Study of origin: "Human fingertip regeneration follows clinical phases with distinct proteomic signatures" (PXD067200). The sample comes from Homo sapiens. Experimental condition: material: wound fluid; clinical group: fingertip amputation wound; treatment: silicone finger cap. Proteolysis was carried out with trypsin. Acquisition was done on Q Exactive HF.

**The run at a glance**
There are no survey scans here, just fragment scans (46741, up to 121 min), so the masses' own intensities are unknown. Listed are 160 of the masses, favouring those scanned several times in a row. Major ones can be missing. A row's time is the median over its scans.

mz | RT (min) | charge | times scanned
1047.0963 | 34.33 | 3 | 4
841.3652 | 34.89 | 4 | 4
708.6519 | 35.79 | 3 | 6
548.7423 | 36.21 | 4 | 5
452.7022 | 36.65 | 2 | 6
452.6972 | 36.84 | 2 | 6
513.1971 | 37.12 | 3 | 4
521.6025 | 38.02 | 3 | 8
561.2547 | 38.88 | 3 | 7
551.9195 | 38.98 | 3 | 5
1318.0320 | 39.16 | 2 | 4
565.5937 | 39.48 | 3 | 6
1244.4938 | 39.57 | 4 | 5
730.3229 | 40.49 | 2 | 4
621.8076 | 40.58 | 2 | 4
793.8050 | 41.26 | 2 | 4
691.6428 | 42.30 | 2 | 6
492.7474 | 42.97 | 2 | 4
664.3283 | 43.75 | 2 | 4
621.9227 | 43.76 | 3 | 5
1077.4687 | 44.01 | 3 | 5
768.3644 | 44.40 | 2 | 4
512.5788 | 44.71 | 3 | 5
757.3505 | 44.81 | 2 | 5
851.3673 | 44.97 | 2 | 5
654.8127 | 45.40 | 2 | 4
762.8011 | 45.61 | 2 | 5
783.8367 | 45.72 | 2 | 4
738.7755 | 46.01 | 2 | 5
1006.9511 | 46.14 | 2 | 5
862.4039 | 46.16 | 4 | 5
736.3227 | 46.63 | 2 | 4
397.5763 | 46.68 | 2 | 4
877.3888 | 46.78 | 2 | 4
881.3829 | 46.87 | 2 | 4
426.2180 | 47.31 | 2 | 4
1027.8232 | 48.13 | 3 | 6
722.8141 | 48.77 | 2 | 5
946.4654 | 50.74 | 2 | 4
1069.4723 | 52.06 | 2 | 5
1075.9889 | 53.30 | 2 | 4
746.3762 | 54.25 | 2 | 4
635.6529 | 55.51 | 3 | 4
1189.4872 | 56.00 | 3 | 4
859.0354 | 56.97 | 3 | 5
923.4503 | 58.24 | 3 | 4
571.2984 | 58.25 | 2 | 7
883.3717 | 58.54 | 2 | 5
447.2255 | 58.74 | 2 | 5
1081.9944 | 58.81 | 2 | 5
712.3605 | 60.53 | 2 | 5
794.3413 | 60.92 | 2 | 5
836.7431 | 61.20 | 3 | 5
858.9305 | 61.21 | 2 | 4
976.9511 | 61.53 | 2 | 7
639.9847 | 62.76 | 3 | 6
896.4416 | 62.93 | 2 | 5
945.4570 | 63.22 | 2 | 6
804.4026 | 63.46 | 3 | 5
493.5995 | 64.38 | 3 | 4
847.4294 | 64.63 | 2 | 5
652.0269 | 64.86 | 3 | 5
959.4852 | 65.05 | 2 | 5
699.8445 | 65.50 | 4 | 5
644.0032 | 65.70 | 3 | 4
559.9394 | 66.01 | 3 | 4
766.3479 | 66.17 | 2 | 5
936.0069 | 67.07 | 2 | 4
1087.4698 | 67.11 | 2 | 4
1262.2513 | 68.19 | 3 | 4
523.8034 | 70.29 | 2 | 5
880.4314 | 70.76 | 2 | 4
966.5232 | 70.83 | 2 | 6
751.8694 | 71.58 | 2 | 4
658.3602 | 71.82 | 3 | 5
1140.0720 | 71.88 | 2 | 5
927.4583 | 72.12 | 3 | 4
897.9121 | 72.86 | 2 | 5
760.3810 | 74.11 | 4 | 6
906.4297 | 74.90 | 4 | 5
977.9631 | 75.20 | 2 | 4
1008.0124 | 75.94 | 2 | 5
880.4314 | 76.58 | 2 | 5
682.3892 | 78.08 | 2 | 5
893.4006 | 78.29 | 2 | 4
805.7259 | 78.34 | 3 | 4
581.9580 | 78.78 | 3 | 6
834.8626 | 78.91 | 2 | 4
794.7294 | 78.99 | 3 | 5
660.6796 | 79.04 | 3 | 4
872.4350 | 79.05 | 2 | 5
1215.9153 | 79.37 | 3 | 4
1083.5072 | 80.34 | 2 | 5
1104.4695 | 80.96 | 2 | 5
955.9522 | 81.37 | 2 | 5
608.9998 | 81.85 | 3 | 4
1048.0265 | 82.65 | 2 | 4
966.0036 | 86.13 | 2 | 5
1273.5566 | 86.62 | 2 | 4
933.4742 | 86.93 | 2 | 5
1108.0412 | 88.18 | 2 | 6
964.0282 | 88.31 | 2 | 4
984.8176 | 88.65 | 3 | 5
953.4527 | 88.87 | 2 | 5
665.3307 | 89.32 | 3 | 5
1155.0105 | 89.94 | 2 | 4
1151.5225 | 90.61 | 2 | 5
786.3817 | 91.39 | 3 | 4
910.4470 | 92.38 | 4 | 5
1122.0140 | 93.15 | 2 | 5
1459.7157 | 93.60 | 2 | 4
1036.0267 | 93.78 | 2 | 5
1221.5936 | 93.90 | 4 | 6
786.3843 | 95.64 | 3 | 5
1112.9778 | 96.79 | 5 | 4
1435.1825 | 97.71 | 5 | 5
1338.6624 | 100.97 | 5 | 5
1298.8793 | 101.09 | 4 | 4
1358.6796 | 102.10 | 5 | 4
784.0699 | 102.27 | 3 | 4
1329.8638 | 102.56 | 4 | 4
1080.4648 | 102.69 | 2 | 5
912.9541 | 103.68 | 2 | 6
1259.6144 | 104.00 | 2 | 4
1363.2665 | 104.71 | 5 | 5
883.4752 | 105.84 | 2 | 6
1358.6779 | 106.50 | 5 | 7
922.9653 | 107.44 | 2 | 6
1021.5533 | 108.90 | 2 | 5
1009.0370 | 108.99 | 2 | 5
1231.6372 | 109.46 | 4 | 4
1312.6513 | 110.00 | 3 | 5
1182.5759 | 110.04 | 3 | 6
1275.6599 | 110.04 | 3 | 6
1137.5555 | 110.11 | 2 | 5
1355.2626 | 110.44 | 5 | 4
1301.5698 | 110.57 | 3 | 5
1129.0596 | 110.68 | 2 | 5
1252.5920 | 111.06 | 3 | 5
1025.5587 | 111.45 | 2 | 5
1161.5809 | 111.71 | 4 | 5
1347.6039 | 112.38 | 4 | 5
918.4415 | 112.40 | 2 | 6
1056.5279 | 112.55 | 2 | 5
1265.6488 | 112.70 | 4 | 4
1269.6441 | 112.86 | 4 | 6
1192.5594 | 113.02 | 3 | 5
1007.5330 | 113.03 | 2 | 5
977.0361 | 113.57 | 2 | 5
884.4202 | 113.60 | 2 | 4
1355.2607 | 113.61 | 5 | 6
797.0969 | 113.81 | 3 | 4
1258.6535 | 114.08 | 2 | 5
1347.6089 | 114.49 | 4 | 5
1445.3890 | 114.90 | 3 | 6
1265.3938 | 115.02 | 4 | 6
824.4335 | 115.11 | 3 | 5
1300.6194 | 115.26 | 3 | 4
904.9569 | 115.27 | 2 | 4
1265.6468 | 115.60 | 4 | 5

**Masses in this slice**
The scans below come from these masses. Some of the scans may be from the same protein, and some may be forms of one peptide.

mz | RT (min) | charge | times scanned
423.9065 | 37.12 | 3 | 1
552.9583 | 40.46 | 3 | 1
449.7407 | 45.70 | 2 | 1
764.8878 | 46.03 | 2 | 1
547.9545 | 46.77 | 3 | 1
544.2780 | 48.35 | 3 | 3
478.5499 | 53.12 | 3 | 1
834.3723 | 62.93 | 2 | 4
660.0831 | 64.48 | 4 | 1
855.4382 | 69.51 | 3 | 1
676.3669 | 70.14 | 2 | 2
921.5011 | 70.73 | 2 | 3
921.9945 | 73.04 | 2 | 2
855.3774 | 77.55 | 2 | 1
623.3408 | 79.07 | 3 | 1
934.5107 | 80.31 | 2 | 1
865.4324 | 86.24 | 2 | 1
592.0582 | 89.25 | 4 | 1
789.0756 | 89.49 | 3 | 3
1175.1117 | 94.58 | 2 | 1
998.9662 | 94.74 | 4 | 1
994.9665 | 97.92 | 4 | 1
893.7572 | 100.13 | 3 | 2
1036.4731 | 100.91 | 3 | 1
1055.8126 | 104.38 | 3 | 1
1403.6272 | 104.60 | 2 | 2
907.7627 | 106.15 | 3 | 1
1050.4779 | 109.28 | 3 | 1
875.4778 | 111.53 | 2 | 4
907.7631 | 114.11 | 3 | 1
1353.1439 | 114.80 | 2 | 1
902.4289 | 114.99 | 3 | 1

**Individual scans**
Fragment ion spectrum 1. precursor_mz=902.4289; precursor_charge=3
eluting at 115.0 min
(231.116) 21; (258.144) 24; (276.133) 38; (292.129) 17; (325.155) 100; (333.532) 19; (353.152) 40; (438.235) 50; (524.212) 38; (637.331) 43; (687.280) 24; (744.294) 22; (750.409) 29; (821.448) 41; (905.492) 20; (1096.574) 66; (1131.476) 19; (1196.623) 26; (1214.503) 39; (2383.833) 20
Proposed peptide: [Delta:H(2)C(2)]-YYGGGYGSTQATFMVFQALAQYQK
Confidence in the match: tentative
Source protein: Complement C3 (C3, P01024), if the peptide is right
Matched peaks: 231.116 internal-MV | 258.144 y2-NH3 | 276.133 internal-FQ | 292.129 internal-QY | 325.155 a2 | 353.152 b2 | 438.235 y3 | 524.212 b5 | 637.331 y5 | 687.280 b6 | 744.294 b7 | 750.409 y6 | 821.448 y7 | 1096.574 y9 | 1131.476 b11 | 1214.503 b12-H2O

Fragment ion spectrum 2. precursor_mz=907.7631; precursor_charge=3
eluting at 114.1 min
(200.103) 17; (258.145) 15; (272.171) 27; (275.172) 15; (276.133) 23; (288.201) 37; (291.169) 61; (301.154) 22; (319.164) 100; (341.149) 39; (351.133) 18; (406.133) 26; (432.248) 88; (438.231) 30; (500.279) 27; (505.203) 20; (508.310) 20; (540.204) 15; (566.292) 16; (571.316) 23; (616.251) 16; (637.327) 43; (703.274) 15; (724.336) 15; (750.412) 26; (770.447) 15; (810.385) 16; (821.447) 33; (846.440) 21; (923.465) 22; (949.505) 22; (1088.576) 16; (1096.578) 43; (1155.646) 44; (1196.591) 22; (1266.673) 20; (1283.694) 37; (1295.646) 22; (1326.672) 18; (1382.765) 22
Proposed peptide: [Acetyl]-YYGGGYGSTQATFMVFQALAQYQK
Confidence in the match: tentative
Source protein: Complement C3 (C3, P01024), if the peptide is right
Matched peaks: 258.145 y2-NH3 | 275.172 y2 | 319.164 y5^2 | 341.149 a2 | 351.133 b2-H2O | 438.231 y3 | 540.204 b5 | 566.292 y4 | 637.327 y5 | 703.274 b6 | 750.412 y6 | 821.447 y7 | 949.505 y8 | 1096.578 y9 | 1326.672 y11

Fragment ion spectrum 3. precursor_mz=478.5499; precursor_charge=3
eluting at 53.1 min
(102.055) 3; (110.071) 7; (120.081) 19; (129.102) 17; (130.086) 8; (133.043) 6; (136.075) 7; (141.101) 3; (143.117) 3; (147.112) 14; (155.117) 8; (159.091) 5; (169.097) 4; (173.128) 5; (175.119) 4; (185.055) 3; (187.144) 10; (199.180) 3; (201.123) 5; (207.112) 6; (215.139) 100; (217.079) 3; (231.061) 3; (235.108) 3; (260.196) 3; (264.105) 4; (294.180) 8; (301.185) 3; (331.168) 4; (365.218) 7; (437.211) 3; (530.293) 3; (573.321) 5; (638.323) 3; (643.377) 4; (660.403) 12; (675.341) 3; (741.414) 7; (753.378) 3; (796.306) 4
Proposed peptide: [Delta:H(2)C(2)]-VSHSEDDC[Carbamidomethyl]LAFK
Confidence in the match: speculative
Source protein: Complement C3 (C3, P01024), if the peptide is right
Matched peaks: 102.055 immonium E | 110.071 immonium H | 120.081 immonium F | 129.102 y1-H2O | 130.086 y1-NH3 | 133.043 immonium C(cam) | 147.112 y1 | 294.180 y2 | 365.218 y3 | 437.211 b4 | 638.323 y5 | 796.306 b7

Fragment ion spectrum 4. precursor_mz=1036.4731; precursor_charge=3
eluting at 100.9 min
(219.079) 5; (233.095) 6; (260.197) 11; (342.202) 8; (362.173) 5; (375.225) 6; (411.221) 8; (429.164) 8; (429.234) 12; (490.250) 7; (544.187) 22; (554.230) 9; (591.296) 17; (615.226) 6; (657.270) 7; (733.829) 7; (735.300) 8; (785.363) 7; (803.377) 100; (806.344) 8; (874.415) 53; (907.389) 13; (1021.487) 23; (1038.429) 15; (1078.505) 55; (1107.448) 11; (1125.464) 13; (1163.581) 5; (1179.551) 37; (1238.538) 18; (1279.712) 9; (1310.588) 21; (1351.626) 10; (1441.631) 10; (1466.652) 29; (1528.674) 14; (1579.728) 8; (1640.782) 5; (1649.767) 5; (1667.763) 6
Proposed peptide: YRGDQDATMSILDISMMTGFAPDTDDLK
Confidence in the match: firm
Source protein: Complement C3 (C3, P01024)
Matched peaks: 219.079 internal-MS | 233.095 internal-TM | 260.197 y2 | 342.202 internal-ILD | 375.225 y3 | 429.164 internal-PDTD | 429.234 internal-SILD | 490.250 y4 | 544.187 internal-PDTDD | 554.230 b10-H2O^2 | 591.296 y5 | 657.270 internal-PDTDDL | 733.829 b13^2 | 735.300 b6 | 785.363 y7-H2O | 803.377 y7 | 806.344 b7 | 874.415 y8 | 907.389 b8 | 1021.487 y9 | 1038.429 b9 | 1078.505 y10 | 1107.448 b10-H2O | 1125.464 b10 | 1179.551 y11 | 1238.538 b11 | 1310.588 y12 | 1351.626 b12 | 1441.631 y13 | 1466.652 b13 | 1528.674 y14 | 1579.728 b14 | 1649.767 b15-NH3

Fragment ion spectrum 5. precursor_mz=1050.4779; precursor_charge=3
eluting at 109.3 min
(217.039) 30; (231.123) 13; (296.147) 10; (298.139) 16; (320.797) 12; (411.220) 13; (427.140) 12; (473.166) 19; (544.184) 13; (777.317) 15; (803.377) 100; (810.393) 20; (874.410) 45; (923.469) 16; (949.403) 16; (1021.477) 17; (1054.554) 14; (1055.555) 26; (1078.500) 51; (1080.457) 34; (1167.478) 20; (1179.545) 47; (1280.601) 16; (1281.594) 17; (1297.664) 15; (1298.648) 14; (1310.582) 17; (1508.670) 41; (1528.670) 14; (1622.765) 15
Proposed peptide: [Acetyl]-YRGDQDATMSILDISMMTGFAPDTDDLK
Confidence in the match: speculative
Source protein: Complement C3 (C3, P01024), if the peptide is right
Matched peaks: 296.147 y5^2 | 777.317 b6 | 803.377 y7 | 874.410 y8 | 949.403 b8 | 1021.477 y9 | 1078.500 y10 | 1080.457 b9 | 1167.478 b10 | 1179.545 y11 | 1310.582 y12 | 1508.670 b13 | 1528.670 y14

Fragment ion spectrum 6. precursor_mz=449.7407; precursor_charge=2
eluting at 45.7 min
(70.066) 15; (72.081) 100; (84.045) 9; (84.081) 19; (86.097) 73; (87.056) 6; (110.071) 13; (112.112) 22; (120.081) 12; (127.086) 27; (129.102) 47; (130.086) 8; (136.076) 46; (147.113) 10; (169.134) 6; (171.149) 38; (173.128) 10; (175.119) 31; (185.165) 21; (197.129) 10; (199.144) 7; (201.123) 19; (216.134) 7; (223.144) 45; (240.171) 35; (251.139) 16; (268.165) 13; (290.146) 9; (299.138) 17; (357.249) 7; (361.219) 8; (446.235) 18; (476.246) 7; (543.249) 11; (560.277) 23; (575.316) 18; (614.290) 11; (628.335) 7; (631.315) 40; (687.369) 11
Proposed peptide: [Delta:H(2)C(2)]-QLANGVDR
Confidence in the match: fair
Source protein: Complement C3 (C3, P01024), if the peptide is right
Matched peaks: 72.081 immonium V | 84.045 immonium Q-NH3 | 86.097 immonium L/I | 87.056 immonium N | 127.086 a1 | 175.119 y1 | 240.171 a2 | 251.139 b2-NH3 | 268.165 b2 | 290.146 y2 | 446.235 y4 | 543.249 y5-NH3 | 560.277 y5 | 614.290 y6-NH3 | 631.315 y6

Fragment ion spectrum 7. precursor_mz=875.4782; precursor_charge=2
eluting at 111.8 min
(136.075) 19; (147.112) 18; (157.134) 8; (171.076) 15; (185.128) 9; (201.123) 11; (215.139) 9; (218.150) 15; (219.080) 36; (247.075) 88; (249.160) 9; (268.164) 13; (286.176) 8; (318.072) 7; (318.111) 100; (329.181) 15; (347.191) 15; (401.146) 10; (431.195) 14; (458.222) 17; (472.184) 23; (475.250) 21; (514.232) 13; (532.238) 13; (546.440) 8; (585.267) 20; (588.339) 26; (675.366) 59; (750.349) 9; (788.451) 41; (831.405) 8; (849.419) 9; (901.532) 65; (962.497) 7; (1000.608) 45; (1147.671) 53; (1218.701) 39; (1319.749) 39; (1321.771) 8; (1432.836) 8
Proposed peptide: DMALTAFVLISLQEAK
Confidence in the match: firm
Source protein: Complement C3 (C3, P01024)
Matched peaks: 147.112 y1 | 157.134 internal-AL-CO | 185.128 internal-AL | 201.123 y2-NH3 | 215.139 internal-LT | 218.150 y2 | 219.080 a2 | 247.075 b2 | 268.164 internal-ALT-H2O | 286.176 internal-ALT | 318.111 b3 | 329.181 y3-H2O | 347.191 y3 | 431.195 b4 | 458.222 y4-NH3 | 475.250 y4 | 514.232 b5-H2O | 532.238 b5 | 585.267 b6-H2O | 588.339 y5 | 675.366 y6 | 750.349 b7 | 788.451 y7 | 831.405 b8-H2O | 849.419 b8 | 901.532 y8 | 962.497 b9 | 1000.608 y9 | 1147.671 y10 | 1218.701 y11 | 1319.749 y12 | 1432.836 y13

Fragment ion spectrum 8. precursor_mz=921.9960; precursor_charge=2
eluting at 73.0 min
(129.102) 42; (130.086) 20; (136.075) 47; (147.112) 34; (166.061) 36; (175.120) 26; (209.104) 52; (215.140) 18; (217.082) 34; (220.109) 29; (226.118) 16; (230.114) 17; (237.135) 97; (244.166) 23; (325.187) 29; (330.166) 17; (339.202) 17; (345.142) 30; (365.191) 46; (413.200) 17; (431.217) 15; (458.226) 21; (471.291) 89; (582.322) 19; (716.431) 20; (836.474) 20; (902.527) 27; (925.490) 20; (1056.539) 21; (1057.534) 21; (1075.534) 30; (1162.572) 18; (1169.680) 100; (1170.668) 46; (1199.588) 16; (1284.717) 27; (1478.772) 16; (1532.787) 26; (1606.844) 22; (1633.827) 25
Proposed peptide: VHQYFN[Deamidated]VELIQPGAVK
Confidence in the match: tentative
Alternatives: VHQYFNVELIQ[Deamidated]PGAVK - speculative
The peaks do not settle the modification site.
Source protein: Complement C3 (C3, P01024), if the peptide is right
Matched peaks under the best match: 129.102 y1-H2O | 130.086 y1-NH3 | 136.075 immonium Y | 147.112 y1 | 226.118 internal-PGA | 237.135 b2 | 325.187 internal-PGAV | 339.202 internal-IQP | 365.191 b3 | 471.291 y5 | 582.322 y6-NH3 | 1478.772 y13 | 1606.844 y14

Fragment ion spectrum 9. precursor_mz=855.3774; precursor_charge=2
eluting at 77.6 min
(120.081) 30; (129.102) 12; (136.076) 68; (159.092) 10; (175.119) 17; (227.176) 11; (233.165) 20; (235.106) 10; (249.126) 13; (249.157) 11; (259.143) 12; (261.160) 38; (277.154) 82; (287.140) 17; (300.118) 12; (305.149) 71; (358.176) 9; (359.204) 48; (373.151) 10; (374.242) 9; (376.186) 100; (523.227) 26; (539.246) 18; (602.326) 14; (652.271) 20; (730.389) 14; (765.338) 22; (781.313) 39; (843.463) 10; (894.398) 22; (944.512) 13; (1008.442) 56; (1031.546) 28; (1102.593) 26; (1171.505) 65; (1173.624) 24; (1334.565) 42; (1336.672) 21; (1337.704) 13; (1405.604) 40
Proposed peptide: [Acetyl]-VYAYYNLEESC[Carbamidomethyl]TR
Confidence in the match: fair
Source protein: Complement C3 (C3, P01024), if the peptide is right
Matched peaks: 136.076 immonium Y | 175.119 y1 | 235.106 internal-YA | 259.143 y2-NH3 | 277.154 a2 | 287.140 b2-H2O | 305.149 b2 | 358.176 b3-H2O | 376.186 b3 | 523.227 y4 | 539.246 b4 | 652.271 y5 | 781.313 y6 | 894.398 y7 | 1008.442 y8 | 1171.505 y9 | 1334.565 y10 | 1405.604 y11

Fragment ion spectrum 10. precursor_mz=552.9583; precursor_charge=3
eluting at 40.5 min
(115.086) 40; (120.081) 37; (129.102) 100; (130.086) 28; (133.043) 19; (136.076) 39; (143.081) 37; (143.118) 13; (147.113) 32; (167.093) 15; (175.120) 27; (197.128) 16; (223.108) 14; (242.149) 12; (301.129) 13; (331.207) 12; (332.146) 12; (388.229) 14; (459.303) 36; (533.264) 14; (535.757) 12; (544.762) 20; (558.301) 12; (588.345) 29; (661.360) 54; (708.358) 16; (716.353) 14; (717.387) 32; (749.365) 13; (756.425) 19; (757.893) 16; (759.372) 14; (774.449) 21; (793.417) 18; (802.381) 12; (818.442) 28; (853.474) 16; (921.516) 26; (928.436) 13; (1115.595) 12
Proposed peptide: AAVYHH[Carbamidomethyl]FISDGVRK
Confidence in the match: good
Source protein: Complement C3 (C3, P01024)
Matched peaks: 115.086 a2 | 120.081 immonium F | 129.102 y1-H2O | 130.086 y1-NH3 | 136.076 immonium Y | 143.081 b2 | 147.113 y1 | 242.149 b3 | 301.129 internal-YH | 332.146 internal-HH[Carbamidomethyl] | 459.303 y4 | 533.264 b9-H2O^2 | 558.301 y9^2 | 661.360 y6 | 708.358 y11^2 | 756.425 y7-H2O | 757.893 y12^2 | 774.449 y7 | 793.417 y13^2 | 921.516 y8 | 1115.595 y9

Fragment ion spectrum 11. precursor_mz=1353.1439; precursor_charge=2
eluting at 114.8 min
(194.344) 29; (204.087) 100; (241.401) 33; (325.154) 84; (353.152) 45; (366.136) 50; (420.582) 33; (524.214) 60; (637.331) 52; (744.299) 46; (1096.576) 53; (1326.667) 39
Proposed peptide: [Delta:H(2)C(2)]-YYGGGYGSTQATFMVFQALAQYQK
Confidence in the match: tentative
Source protein: Complement C3 (C3, P01024), if the peptide is right
Matched peaks: 325.154 a2 | 353.152 b2 | 524.214 b5 | 637.331 y5 | 744.299 b7 | 1096.576 y9

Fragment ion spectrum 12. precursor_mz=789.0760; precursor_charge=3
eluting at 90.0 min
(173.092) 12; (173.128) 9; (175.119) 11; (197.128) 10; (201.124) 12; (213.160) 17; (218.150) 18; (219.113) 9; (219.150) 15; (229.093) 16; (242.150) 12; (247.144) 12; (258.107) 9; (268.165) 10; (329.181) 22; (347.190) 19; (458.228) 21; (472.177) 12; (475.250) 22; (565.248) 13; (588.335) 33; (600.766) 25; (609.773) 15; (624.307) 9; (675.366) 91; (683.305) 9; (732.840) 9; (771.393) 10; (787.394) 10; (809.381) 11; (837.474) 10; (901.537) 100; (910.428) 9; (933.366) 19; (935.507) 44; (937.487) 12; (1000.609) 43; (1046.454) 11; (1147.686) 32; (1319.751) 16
Compared with scan 7, the neutral mass is about 615.26 Da heavier. The peaks in common include that scan's y3, y4, y5, y6, y8, y9, y10 and y12. Shifted by that mass: that scan's b3 to 933.366 (b8 here), b4 to 1046.454 (b9 here).
Proposed peptide: NNNEKDM[Oxidation]ALTAFVLISLQEAK
Confidence in the match: firm
Source protein: Complement C3 (C3, P01024)
Matched peaks: 173.092 internal-TA | 201.124 y2-NH3 | 213.160 internal-VL | 218.150 y2 | 219.113 internal-AF | 219.150 internal-FV-CO | 229.093 b2 | 242.150 internal-LQ | 247.144 internal-FV | 258.107 internal-QE | 329.181 y3-H2O | 347.190 y3 | 458.228 y4-NH3 | 472.177 b4 | 475.250 y4 | 565.248 b10-H2O^2 | 588.335 y5 | 600.766 b11-H2O^2 | 609.773 b11^2 | 675.366 y6 | 683.305 b12^2 | 732.840 b13^2 | 901.537 y8 | 933.366 b8 | 1000.609 y9 | 1046.454 b9 | 1147.686 y10 | 1319.751 y12

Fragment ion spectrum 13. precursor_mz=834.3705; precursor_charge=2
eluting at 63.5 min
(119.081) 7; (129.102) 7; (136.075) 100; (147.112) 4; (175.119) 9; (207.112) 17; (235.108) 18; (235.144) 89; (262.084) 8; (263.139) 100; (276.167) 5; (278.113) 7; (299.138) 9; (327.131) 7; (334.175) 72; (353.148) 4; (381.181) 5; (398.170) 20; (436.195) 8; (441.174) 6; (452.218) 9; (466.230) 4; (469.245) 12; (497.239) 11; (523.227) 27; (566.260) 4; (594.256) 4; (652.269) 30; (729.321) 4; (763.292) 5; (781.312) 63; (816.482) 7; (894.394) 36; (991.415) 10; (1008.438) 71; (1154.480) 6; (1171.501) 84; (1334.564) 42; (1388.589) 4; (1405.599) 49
Proposed peptide: VYAYYNLEESC[Carbamidomethyl]TR
Confidence in the match: firm
Source protein: Complement C3 (C3, P01024)
Matched peaks: 136.075 immonium Y | 175.119 y1 | 207.112 internal-YA-CO | 235.108 internal-YA | 235.144 a2 | 262.084 internal-C[Carbamidomethyl]T | 263.139 b2 | 276.167 y2 | 278.113 internal-YN | 299.138 internal-YY-CO | 327.131 internal-YY | 334.175 b3 | 398.170 internal-YAY | 436.195 y3 | 441.174 internal-YYN | 469.245 a4 | 497.239 b4 | 523.227 y4 | 652.269 y5 | 781.312 y6 | 894.394 y7 | 991.415 y8-NH3 | 1008.438 y8 | 1154.480 y9-NH3 | 1171.501 y9 | 1334.564 y10 | 1405.599 y11

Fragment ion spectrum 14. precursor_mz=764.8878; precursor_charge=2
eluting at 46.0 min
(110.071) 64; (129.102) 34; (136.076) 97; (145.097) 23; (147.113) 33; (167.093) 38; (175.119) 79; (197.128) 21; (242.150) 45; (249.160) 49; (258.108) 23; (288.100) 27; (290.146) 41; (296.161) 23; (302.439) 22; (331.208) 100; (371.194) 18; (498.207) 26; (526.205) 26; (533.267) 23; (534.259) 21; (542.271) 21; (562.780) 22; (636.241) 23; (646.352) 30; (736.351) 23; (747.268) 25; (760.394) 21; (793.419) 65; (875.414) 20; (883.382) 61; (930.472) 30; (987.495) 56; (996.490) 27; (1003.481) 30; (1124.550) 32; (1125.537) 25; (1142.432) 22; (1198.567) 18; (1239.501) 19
Compared with scan 10, this peptide measures about 128.09 Da lighter. The peaks in common include scan 10's b3. Moved by the same mass: scan 10's y4 to 331.208 (y3 here), y6 to 533.267 (y5 here), y7 to 646.352 (y6 here), y8 to 793.419 (y7 here), y9 to 987.495 (y8 here).
Proposed peptide: AAVYHH[Carbamidomethyl]FISDGVR
Confidence in the match: fair
Source protein: Complement C3 (C3, P01024), if the peptide is right
Matched peaks: 110.071 immonium H | 136.076 immonium Y | 175.119 y1 | 242.150 b3 | 331.208 y3 | 533.267 y5 | 542.271 b5 | 562.780 y9^2 | 646.352 y6 | 736.351 b6 | 793.419 y7 | 987.495 y8 | 1124.550 y9 | 1198.567 b10

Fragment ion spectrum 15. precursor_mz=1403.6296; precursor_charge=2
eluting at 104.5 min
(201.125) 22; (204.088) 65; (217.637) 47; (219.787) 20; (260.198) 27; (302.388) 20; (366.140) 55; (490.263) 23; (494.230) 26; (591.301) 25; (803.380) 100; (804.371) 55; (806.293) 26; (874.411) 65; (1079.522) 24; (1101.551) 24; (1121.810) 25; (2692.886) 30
Proposed peptide: GDQDATMSILDISMM[Oxidation]TGFAPDTDDLK as its M+2 isotope
Confidence in the match: speculative
Alternatives: GDQDATMSILDISM[Oxidation]MTGFAPDTDDLK as its M+2 isotope - speculative
The peaks do not settle the modification site.
Source protein: Complement C3 (C3, P01024), if the peptide is right
Matched peaks under the best match: 260.198 y2 | 591.301 y5 | 803.380 y7 | 806.293 b8 | 874.411 y8

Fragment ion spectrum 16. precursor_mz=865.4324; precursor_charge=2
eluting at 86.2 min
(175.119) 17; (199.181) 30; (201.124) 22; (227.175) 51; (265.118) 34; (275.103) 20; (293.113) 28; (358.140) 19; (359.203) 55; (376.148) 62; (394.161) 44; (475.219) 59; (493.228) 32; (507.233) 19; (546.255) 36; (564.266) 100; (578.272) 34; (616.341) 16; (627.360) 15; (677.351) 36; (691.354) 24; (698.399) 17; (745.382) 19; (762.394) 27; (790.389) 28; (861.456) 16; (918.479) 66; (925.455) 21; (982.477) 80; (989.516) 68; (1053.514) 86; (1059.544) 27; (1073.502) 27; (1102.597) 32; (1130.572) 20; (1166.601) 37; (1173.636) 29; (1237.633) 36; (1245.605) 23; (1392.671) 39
Proposed peptide: [Acetyl]-SYTVAIAGYALAQM[Oxidation]GR
Confidence in the match: good
Source protein: Complement C3 (C3, P01024)
Matched peaks: 175.119 y1 | 201.124 internal-TV | 265.118 a2 | 275.103 b2-H2O | 293.113 b2 | 376.148 b3-H2O | 394.161 b3 | 475.219 b4-H2O | 493.228 b4 | 507.233 y4 | 546.255 b5-H2O | 564.266 b5 | 578.272 y5 | 627.360 y6-CH4SO | 677.351 b6 | 691.354 y6 | 698.399 y7-CH4SO | 762.394 y7 | 861.456 y8-CH4SO | 918.479 y9-CH4SO | 925.455 y8 | 982.477 y9 | 989.516 y10-CH4SO | 1053.514 y10 | 1102.597 y11-CH4SO | 1166.601 y11 | 1173.636 y12-CH4SO | 1237.633 y12

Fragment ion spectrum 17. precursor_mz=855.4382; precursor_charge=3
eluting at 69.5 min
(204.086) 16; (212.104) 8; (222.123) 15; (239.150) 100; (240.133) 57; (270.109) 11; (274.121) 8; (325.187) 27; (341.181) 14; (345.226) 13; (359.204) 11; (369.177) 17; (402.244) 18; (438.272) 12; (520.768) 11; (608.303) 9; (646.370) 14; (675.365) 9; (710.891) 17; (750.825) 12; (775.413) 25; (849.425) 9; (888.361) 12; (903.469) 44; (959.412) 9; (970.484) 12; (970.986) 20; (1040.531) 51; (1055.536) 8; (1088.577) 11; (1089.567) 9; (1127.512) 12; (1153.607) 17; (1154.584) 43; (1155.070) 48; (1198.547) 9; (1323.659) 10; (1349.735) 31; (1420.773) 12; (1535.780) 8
Proposed peptide: QKPDGVFQEDAPVIHQEMIGGLR
Confidence in the match: firm
Source protein: Complement C3 (C3, P01024)
Matched peaks: 239.150 b2-H2O | 240.133 b2-NH3 | 270.109 internal-PDG | 341.181 internal-KPD | 345.226 y3 | 369.177 internal-PDGV | 402.244 y4 | 520.768 y9^2 | 608.303 b6-NH3 | 646.370 y6 | 675.365 y12^2 | 710.891 y13^2 | 775.413 y7 | 849.425 prec-H2O^3 | 903.469 y8 | 970.484 y17^2 | 970.986 y17^2+i | 1040.531 y9 | 1127.512 b10-NH3 | 1153.607 y10 | 1154.584 y21^2 | 1198.547 b11-NH3 | 1349.735 y12 | 1420.773 y13 | 1535.780 y14

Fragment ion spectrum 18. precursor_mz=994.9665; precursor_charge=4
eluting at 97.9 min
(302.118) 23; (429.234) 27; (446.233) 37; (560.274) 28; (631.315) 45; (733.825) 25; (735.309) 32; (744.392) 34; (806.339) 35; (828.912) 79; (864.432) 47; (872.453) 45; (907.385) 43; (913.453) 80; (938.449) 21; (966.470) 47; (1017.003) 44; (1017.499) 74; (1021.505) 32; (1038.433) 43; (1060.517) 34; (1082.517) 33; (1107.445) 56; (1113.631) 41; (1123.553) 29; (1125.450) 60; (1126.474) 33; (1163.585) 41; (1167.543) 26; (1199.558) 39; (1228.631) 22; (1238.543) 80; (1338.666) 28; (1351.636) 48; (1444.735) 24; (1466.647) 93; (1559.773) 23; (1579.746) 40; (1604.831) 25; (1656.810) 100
Relative to scan 4, the neutral mass is about 869.44 Da heavier. Shared peaks include scan 4's b8, b9, b10, b11, b12, b13, b13^2 and b14.
Proposed peptide: YRGDQDATMSILDISM[Oxidation]MTGFAPDTDDLKQLANGVDR
Confidence in the match: good
Alternatives: YRGDQDATMSILDISMM[Oxidation]TGFAPDTDDLKQLANGVDR - speculative
The peaks do not settle the modification site.
Source protein: Complement C3 (C3, P01024)
Matched peaks under the best match: 429.234 internal-SILD | 446.233 y4 | 560.274 y5 | 631.315 y6 | 733.825 b13^2 | 735.309 b6 | 744.392 y7 | 806.339 b7 | 828.912 y15^2 | 864.432 y16^2 | 872.453 y8 | 907.385 b8 | 966.470 y18^2 | 1017.003 y19^2 | 1017.499 y19^2+i | 1038.433 b9 | 1082.517 y20^2 | 1107.445 b10-H2O | 1113.631 y10 | 1125.450 b10 | 1199.558 y22^2 | 1238.543 b11 | 1351.636 b12 | 1444.735 y13 | 1466.647 b13 | 1559.773 y14 | 1579.746 b14 | 1656.810 y15

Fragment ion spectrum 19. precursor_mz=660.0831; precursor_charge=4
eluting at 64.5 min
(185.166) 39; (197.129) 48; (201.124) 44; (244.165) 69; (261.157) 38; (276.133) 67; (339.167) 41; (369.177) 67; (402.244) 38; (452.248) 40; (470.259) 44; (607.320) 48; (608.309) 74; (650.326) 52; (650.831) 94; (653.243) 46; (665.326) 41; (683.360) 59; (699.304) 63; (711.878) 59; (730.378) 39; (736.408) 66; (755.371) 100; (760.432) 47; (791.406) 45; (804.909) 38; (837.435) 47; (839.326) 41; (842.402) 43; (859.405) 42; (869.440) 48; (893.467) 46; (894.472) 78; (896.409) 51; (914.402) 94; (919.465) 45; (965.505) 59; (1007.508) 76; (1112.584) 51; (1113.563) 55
Proposed peptide: not identified

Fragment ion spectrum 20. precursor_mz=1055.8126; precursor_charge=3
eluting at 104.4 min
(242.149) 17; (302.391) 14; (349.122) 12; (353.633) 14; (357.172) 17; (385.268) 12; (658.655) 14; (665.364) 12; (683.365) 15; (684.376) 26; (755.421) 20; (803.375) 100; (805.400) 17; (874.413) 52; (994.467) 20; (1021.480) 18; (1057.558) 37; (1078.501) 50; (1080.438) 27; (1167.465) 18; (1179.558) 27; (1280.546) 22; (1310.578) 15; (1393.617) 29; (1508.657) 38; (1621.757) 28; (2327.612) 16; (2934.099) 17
Proposed peptide: no reliable match

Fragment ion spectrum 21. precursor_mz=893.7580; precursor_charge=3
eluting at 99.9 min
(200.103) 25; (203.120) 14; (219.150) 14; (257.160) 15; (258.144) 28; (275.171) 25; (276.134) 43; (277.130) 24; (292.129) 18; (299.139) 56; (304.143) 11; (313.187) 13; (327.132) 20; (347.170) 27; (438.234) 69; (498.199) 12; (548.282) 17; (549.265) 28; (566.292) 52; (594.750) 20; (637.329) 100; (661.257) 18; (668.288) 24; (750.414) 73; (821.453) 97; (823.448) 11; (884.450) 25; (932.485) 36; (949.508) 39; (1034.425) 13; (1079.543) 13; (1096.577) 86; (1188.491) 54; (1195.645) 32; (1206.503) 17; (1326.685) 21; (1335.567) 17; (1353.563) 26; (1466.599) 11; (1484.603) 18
Proposed peptide: YYGGGYGSTQATFMVFQALAQYQK
Confidence in the match: firm
Source protein: Complement C3 (C3, P01024)
Matched peaks: 200.103 internal-QA | 257.160 y2-H2O | 258.144 y2-NH3 | 275.171 y2 | 276.134 internal-FQ | 292.129 internal-QY | 299.139 a2 | 313.187 internal-QAL | 327.132 b2 | 347.170 internal-FQA | 438.234 y3 | 498.199 b5 | 548.282 y4-H2O | 549.265 y4-NH3 | 566.292 y4 | 637.329 y5 | 661.257 b6 | 750.414 y6 | 821.453 y7 | 932.485 y8-NH3 | 949.508 y8 | 1034.425 b10 | 1079.543 y9-NH3 | 1096.577 y9 | 1188.491 b12-H2O | 1195.645 y10 | 1206.503 b12 | 1326.685 y11 | 1335.567 b13-H2O | 1353.563 b13 | 1466.599 b14-H2O | 1484.603 b14

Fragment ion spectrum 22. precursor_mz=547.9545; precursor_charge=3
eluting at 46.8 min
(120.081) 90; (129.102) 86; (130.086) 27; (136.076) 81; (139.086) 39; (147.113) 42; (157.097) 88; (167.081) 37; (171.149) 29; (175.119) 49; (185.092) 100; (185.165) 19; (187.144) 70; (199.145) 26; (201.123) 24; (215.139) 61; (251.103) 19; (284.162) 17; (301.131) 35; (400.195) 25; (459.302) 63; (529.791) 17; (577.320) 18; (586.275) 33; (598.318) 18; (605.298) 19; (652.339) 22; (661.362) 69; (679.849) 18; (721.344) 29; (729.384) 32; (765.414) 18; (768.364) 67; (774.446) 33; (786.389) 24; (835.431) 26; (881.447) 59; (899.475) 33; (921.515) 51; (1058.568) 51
Against scan 10, this peptide measures about 15.01 Da lighter. The peaks in common include scan 10's y1, y4, y6, y7 and y8.
Proposed peptide: [Acetyl]-AAVYHHFISDGVRK
Confidence in the match: good
Source protein: Complement C3 (C3, P01024)
Matched peaks: 120.081 immonium F | 129.102 y1-H2O | 130.086 y1-NH3 | 136.076 immonium Y | 147.113 y1 | 157.097 a2 | 167.081 b2-H2O | 185.092 b2 | 201.123 internal-IS | 284.162 b3 | 301.131 internal-YH | 400.195 internal-VYH | 459.302 y4 | 529.791 y9^2 | 598.318 y10^2 | 661.362 y6 | 679.849 y11^2 | 721.344 b6 | 729.384 y12^2 | 774.446 y7 | 921.515 y8 | 1058.568 y9

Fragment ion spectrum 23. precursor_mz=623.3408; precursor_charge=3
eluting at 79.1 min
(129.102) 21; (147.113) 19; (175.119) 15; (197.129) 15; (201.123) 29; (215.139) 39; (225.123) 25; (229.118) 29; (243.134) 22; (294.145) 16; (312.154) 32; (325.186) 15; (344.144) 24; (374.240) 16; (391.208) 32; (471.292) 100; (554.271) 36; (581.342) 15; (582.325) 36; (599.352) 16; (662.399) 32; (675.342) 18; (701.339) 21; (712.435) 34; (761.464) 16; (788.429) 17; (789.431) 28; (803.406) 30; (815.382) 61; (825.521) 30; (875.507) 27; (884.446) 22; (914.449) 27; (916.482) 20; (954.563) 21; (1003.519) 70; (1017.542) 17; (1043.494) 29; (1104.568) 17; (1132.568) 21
Proposed peptide: [Delta:H(2)C(2)]-VHQYFNVELIQPGAVK
Confidence in the match: good
Source protein: Complement C3 (C3, P01024)
Matched peaks: 129.102 y1-H2O | 147.113 y1 | 201.123 internal-VE-CO | 215.139 internal-EL-CO | 225.123 internal-EL-H2O | 229.118 internal-VE | 243.134 internal-EL | 325.186 internal-PGAV | 374.240 y4 | 391.208 b3 | 471.292 y5 | 554.271 b4 | 582.325 y6-NH3 | 599.352 y6 | 701.339 b5 | 712.435 y7 | 803.406 b14-NH3^2 | 815.382 b6 | 825.521 y8 | 914.449 b7 | 954.563 y9 | 1043.494 b8

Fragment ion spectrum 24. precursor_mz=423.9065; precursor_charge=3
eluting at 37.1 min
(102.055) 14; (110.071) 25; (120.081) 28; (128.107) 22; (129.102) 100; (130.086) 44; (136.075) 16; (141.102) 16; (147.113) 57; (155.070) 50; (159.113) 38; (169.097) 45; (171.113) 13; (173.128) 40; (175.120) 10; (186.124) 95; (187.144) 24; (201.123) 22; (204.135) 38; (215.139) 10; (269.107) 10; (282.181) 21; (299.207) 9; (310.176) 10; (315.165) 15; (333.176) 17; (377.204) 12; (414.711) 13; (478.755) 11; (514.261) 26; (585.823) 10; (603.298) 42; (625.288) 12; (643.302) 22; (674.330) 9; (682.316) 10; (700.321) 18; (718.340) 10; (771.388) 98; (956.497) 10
Proposed peptide: VTIK[Carbamidomethyl]PAPETEK
Confidence in the match: fair
Source protein: Complement C3 (C3, P01024), if the peptide is right
Matched peaks: 102.055 immonium E | 129.102 y1-H2O | 130.086 y1-NH3 | 147.113 y1 | 173.128 a2 | 201.123 b2 | 377.204 y3 | 478.755 y8^2 | 585.823 y10^2 | 603.298 y5 | 674.330 y6 | 771.388 y7 | 956.497 y8

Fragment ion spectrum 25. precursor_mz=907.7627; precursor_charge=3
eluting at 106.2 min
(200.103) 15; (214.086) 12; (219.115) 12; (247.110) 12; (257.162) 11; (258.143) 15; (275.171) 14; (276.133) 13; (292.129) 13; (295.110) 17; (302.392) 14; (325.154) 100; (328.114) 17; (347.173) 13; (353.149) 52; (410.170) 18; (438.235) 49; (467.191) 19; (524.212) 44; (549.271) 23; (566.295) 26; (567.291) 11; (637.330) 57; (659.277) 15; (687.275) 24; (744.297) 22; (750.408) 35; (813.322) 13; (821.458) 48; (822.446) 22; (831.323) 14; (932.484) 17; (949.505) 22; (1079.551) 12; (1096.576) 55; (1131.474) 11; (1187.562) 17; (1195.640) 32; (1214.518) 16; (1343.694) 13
Compared with scan 21, this peptide measures about 42.01 Da heavier. The peaks in common include scan 21's y3, y4, y5, y6, y7, y8, y9 and y10.
Proposed peptide: [Delta:H(2)C(2)]-YYGGGYGSTQATFM[Oxidation]VFQALAQYQK
Confidence in the match: good
Source protein: Complement C3 (C3, P01024)
Matched peaks: 200.103 internal-QA | 219.115 internal-M[Oxidation]V-CO | 247.110 internal-M[Oxidation]V | 257.162 y2-H2O | 258.143 y2-NH3 | 275.171 y2 | 276.133 internal-FQ | 292.129 internal-QY | 295.110 internal-FM[Oxidation] | 325.154 a2 | 347.173 internal-FQA | 353.149 b2 | 410.170 b3 | 438.235 y3 | 467.191 b4 | 524.212 b5 | 549.271 y4-NH3 | 566.295 y4 | 637.330 y5 | 659.277 a6 | 687.275 b6 | 744.297 b7 | 750.408 y6 | 813.322 b8-H2O | 821.458 y7 | 831.323 b8 | 932.484 y8-NH3 | 949.505 y8 | 1079.551 y9-NH3 | 1096.576 y9 | 1131.474 b11 | 1195.640 y10 | 1214.518 b12-H2O

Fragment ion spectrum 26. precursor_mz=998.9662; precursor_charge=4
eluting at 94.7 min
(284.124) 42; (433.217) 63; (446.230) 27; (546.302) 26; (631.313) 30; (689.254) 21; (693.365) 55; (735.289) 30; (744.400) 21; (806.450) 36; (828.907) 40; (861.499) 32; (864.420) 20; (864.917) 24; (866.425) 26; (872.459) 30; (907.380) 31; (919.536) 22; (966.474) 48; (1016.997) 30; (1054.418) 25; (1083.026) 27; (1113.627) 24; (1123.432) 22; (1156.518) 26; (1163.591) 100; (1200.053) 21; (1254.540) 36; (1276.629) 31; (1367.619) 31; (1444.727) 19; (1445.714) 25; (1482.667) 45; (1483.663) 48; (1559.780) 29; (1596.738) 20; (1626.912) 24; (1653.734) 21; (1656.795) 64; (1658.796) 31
Against scan 18, this peptide measures about 16.00 Da heavier. The peaks in common include scan 18's y10, y13, y14, y15, y15^2, y16^2, y18^2 and y19^2. Moved by the same mass: scan 18's b9 to 1054.418, b11 to 1254.540, b12 to 1367.619, b13 to 1482.667.
Proposed peptide: YRGDQDATM[Oxidation]SILDISM[Oxidation]MTGFAPDTDDLKQLANGVDR
Confidence in the match: tentative
Alternatives: YRGDQDATM[Oxidation]SILDISMM[Oxidation]TGFAPDTDDLKQLANGVDR - tentative
The peaks do not settle the modification site.
Source protein: Complement C3 (C3, P01024)
Matched peaks under the best match: 284.124 internal-APD | 446.230 y4 | 631.313 y6 | 735.289 b6 | 744.400 y7 | 828.907 y15^2 | 864.420 y16^2 | 864.917 y16^2+i | 872.459 y8 | 907.380 b8 | 966.474 y18^2 | 1016.997 y19^2 | 1054.418 b9 | 1113.627 y10 | 1123.432 b10-H2O | 1254.540 b11 | 1367.619 b12 | 1444.727 y13 | 1482.667 b13 | 1483.663 b13+i | 1559.780 y14 | 1656.795 y15

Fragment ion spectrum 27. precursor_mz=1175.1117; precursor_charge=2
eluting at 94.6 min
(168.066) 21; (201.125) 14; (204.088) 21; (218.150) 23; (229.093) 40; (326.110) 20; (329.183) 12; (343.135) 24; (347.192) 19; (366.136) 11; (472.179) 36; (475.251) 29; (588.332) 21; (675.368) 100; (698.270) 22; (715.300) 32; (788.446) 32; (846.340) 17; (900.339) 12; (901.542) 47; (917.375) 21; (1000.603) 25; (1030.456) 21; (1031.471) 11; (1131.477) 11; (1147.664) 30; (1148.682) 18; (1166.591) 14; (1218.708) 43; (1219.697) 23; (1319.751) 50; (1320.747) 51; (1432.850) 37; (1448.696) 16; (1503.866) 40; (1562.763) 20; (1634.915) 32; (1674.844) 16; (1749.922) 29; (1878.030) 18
Relative to scan 12, this peptide measures about 16.00 Da lighter. Shared peaks include that scan's y3, y4, y5, y6, y8, y9, y10 and y12. Moved by the same mass: scan 12's b8 to 917.375, b9 to 1030.456.
Proposed peptide: NNNEKDMALTAFVLISLQEAK
Confidence in the match: firm
Source protein: Complement C3 (C3, P01024)
Matched peaks: 201.125 y2-NH3 | 218.150 y2 | 229.093 b2 | 326.110 b3-NH3 | 329.183 y3-H2O | 343.135 b3 | 347.192 y3 | 472.179 b4 | 475.251 y4 | 588.332 y5 | 675.368 y6 | 698.270 b6-NH3 | 715.300 b6 | 788.446 y7 | 846.340 b7 | 900.339 b8-NH3 | 901.542 y8 | 917.375 b8 | 1000.603 y9 | 1030.456 b9 | 1147.664 y10 | 1166.591 prec-NH3^2 | 1218.708 y11 | 1319.751 y12 | 1320.747 y12+i | 1432.850 y13 | 1448.696 b13 | 1503.866 y14 | 1634.915 y15 | 1674.844 b15 | 1749.922 y16 | 1878.030 y17

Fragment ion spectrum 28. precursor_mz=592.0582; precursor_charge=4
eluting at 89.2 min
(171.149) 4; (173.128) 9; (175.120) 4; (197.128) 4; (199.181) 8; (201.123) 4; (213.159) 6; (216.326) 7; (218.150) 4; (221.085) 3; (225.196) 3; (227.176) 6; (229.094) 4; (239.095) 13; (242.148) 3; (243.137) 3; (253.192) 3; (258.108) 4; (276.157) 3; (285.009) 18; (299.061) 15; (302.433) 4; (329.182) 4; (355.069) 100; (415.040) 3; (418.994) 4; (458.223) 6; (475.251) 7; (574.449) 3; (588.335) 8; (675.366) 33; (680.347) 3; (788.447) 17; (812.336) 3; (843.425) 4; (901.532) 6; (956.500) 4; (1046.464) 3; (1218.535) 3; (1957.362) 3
The same neutral mass as scan 12, at another charge. Shared peaks include that scan's b2, b9, y2, y4, y5, y6 and y8.
Proposed peptide: NNNEKDM[Oxidation]ALTAFVLISLQEAK
Confidence in the match: good
Source protein: Complement C3 (C3, P01024)
Matched peaks: 201.123 y2-NH3 | 218.150 y2 | 229.094 b2 | 329.182 y3-H2O | 458.223 y4-NH3 | 475.251 y4 | 588.335 y5 | 675.366 y6 | 788.447 y7 | 901.532 y8 | 1046.464 b9 | 1218.535 b11

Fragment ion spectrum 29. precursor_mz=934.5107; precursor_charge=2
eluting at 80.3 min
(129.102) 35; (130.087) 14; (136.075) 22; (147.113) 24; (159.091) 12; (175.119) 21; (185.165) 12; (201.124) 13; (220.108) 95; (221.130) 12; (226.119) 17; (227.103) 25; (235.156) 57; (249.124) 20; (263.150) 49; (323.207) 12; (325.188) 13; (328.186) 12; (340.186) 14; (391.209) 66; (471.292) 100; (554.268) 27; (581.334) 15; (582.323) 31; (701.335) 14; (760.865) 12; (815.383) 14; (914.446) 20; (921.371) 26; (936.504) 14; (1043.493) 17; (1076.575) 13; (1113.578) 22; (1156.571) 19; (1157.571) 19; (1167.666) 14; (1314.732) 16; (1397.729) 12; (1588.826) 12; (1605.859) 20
Same neutral mass as scan 23, in a different charge state. The peaks in common include scan 23's b3, b4, b5, b6, b7, b8, y1 and y5.
Proposed peptide: [Delta:H(2)C(2)]-VHQYFNVELIQPGAVK
Confidence in the match: fair
Source protein: Complement C3 (C3, P01024), if the peptide is right
Matched peaks: 129.102 y1-H2O | 130.087 y1-NH3 | 136.075 immonium Y | 147.113 y1 | 226.119 internal-QP | 235.156 a2 | 263.150 b2 | 325.188 internal-PGAV | 391.209 b3 | 471.292 y5 | 554.268 b4 | 582.323 y6-NH3 | 701.335 b5 | 815.383 b6 | 914.446 b7 | 1043.493 b8 | 1156.571 b9 | 1157.571 b9+i | 1167.666 y11 | 1314.732 y12 | 1397.729 b11 | 1588.826 y14-NH3 | 1605.859 y14

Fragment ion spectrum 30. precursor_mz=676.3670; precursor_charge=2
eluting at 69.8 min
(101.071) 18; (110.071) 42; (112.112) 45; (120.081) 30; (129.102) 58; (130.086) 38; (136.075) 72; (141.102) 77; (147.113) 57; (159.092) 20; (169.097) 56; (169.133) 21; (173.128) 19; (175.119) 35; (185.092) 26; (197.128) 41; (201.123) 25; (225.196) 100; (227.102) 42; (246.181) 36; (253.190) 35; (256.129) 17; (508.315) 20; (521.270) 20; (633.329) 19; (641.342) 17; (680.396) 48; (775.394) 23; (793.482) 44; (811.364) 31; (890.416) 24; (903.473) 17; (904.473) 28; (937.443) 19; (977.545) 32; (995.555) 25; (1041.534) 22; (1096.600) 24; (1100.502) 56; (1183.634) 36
Proposed peptide: APSTW[Oxidation]LTAYVVK
Confidence in the match: good
Source protein: Complement C3 (C3, P01024)
Matched peaks: 129.102 y1-H2O | 130.086 y1-NH3 | 136.075 immonium Y | 141.102 a2 | 147.113 y1 | 159.092 immonium W | 169.097 b2 | 185.092 internal-PS | 246.181 y2 | 256.129 b3 | 508.315 y4 | 680.396 y6 | 793.482 y7 | 977.545 y8-H2O | 995.555 y8 | 1096.600 y9 | 1183.634 y10

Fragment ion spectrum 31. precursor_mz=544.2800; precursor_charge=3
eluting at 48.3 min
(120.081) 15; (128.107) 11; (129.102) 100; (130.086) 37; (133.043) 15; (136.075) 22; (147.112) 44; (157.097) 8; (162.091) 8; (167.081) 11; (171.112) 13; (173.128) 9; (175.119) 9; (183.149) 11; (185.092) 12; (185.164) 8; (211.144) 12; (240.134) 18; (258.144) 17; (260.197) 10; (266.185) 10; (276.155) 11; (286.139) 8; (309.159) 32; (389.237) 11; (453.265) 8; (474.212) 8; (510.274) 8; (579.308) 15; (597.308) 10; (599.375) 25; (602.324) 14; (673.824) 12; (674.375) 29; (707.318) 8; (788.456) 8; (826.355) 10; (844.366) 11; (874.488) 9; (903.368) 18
Proposed peptide: [Delta:H(2)C(2)]-FYHPEKEDGKLNK
Confidence in the match: speculative
Source protein: Complement C3 (C3, P01024), if the peptide is right
Matched peaks: 120.081 immonium F | 129.102 y1-H2O | 130.086 y1-NH3 | 136.075 immonium Y | 147.112 y1 | 286.139 b4^2 | 309.159 a2 | 474.212 b3 | 579.308 y10^2 | 674.375 y6

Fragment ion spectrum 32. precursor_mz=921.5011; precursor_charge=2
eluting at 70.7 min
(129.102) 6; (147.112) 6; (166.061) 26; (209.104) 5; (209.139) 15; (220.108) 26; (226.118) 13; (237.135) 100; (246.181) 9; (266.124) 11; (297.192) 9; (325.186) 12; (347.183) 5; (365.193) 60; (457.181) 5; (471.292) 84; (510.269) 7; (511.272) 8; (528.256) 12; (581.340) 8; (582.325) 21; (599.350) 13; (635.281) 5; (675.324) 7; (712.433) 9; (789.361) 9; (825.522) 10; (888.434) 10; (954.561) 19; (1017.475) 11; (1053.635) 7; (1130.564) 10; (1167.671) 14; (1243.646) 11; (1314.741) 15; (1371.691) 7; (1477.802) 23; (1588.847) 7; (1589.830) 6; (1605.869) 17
Compared with scan 23, this peptide measures about 26.01 Da lighter. Shared peaks include that scan's y1, y5, y6, y7, y8 and y9. Moved by the same mass: scan 23's b3 to 365.193, b4 to 528.256, b5 to 675.324, b6 to 789.361, b7 to 888.434.
Proposed peptide: VHQYFNVELIQPGAVK
Confidence in the match: firm
Source protein: Complement C3 (C3, P01024)
Matched peaks: 129.102 y1-H2O | 147.112 y1 | 209.139 a2 | 226.118 internal-QP | 237.135 b2 | 246.181 y2 | 266.124 internal-HQ | 325.186 internal-PGAV | 347.183 b3-H2O | 365.193 b3 | 471.292 y5 | 528.256 b4 | 582.325 y6-NH3 | 599.350 y6 | 675.324 b5 | 712.433 y7 | 789.361 b6 | 825.522 y8 | 888.434 b7 | 954.561 y9 | 1017.475 b8 | 1053.635 y10 | 1130.564 b9 | 1167.671 y11 | 1243.646 b10 | 1314.741 y12 | 1371.691 b11 | 1477.802 y13 | 1588.847 y14-NH3 | 1605.869 y14

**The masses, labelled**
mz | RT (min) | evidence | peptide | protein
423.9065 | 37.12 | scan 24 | VTIK[Carbamidomethyl]PAPETEK (uncertain) | C3, if the peptide is right
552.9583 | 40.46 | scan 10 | AAVYHH[Carbamidomethyl]FISDGVRK | C3
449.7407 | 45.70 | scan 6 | [Delta:H(2)C(2)]-QLANGVDR (uncertain) | C3, if the peptide is right
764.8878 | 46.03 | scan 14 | AAVYHH[Carbamidomethyl]FISDGVR (uncertain) | C3, if the peptide is right
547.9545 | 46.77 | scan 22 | [Acetyl]-AAVYHHFISDGVRK | C3
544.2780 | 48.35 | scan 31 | [Delta:H(2)C(2)]-FYHPEKEDGKLNK (only a guess) | C3, if the peptide is right
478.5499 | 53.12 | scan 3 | [Delta:H(2)C(2)]-VSHSEDDC[Carbamidomethyl]LAFK (only a guess) | C3, if the peptide is right
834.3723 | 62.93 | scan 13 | VYAYYNLEESC[Carbamidomethyl]TR | C3
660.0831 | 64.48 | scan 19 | unlabelled | -
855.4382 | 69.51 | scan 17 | QKPDGVFQEDAPVIHQEMIGGLR | C3
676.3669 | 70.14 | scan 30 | APSTW[Oxidation]LTAYVVK | C3
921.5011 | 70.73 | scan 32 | VHQYFNVELIQPGAVK | C3
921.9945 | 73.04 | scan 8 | VHQYFN[Deamidated]VELIQPGAVK (only a guess) | C3, if the peptide is right
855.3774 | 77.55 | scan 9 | [Acetyl]-VYAYYNLEESC[Carbamidomethyl]TR (uncertain) | C3, if the peptide is right
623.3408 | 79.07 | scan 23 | [Delta:H(2)C(2)]-VHQYFNVELIQPGAVK | C3
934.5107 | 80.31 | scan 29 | [Delta:H(2)C(2)]-VHQYFNVELIQPGAVK (uncertain) | C3, if the peptide is right
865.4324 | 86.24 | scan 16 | [Acetyl]-SYTVAIAGYALAQM[Oxidation]GR | C3
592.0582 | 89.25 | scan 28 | NNNEKDM[Oxidation]ALTAFVLISLQEAK | C3
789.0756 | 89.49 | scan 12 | NNNEKDM[Oxidation]ALTAFVLISLQEAK | C3
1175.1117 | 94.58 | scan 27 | NNNEKDMALTAFVLISLQEAK | C3
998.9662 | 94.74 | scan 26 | YRGDQDATM[Oxidation]SILDISM[Oxidation]MTGFAPDTDDLKQLANGVDR (site uncertain) | C3
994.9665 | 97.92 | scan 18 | YRGDQDATMSILDISM[Oxidation]MTGFAPDTDDLKQLANGVDR (site uncertain) | C3
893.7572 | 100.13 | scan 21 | YYGGGYGSTQATFMVFQALAQYQK | C3
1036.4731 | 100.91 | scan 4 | YRGDQDATMSILDISMMTGFAPDTDDLK | C3
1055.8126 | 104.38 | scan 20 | unlabelled | -
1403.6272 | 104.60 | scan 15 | GDQDATMSILDISMM[Oxidation]TGFAPDTDDLK as its M+2 isotope (only a guess) | C3, if the peptide is right
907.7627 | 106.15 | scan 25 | [Delta:H(2)C(2)]-YYGGGYGSTQATFM[Oxidation]VFQALAQYQK | C3
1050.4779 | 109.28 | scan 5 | [Acetyl]-YRGDQDATMSILDISMMTGFAPDTDDLK (only a guess) | C3, if the peptide is right
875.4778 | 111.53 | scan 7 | DMALTAFVLISLQEAK | C3
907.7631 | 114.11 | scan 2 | [Acetyl]-YYGGGYGSTQATFMVFQALAQYQK (only a guess) | C3, if the peptide is right
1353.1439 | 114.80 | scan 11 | [Delta:H(2)C(2)]-YYGGGYGSTQATFMVFQALAQYQK (only a guess) | C3, if the peptide is right
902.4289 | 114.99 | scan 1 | [Delta:H(2)C(2)]-YYGGGYGSTQATFMVFQALAQYQK (only a guess) | C3, if the peptide is right

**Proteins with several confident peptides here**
- Scans 4, 7, 10, 12, 13, 16, 17, 18, 21, 22, 23, 25, 26, 27, 28, 30 and 32: 11 peptides of Complement C3 (C3, P01024). These scans cover residues 914-927, 1073-1084, 1112-1155, 1186-1201, 1261-1284, 1392-1427 and 1463-1491 of its 1663 residues. Scans 1, 2, 3, 5, 6, 8, 9, 11, 14, 15, 24, 29 and 31 may belong here too.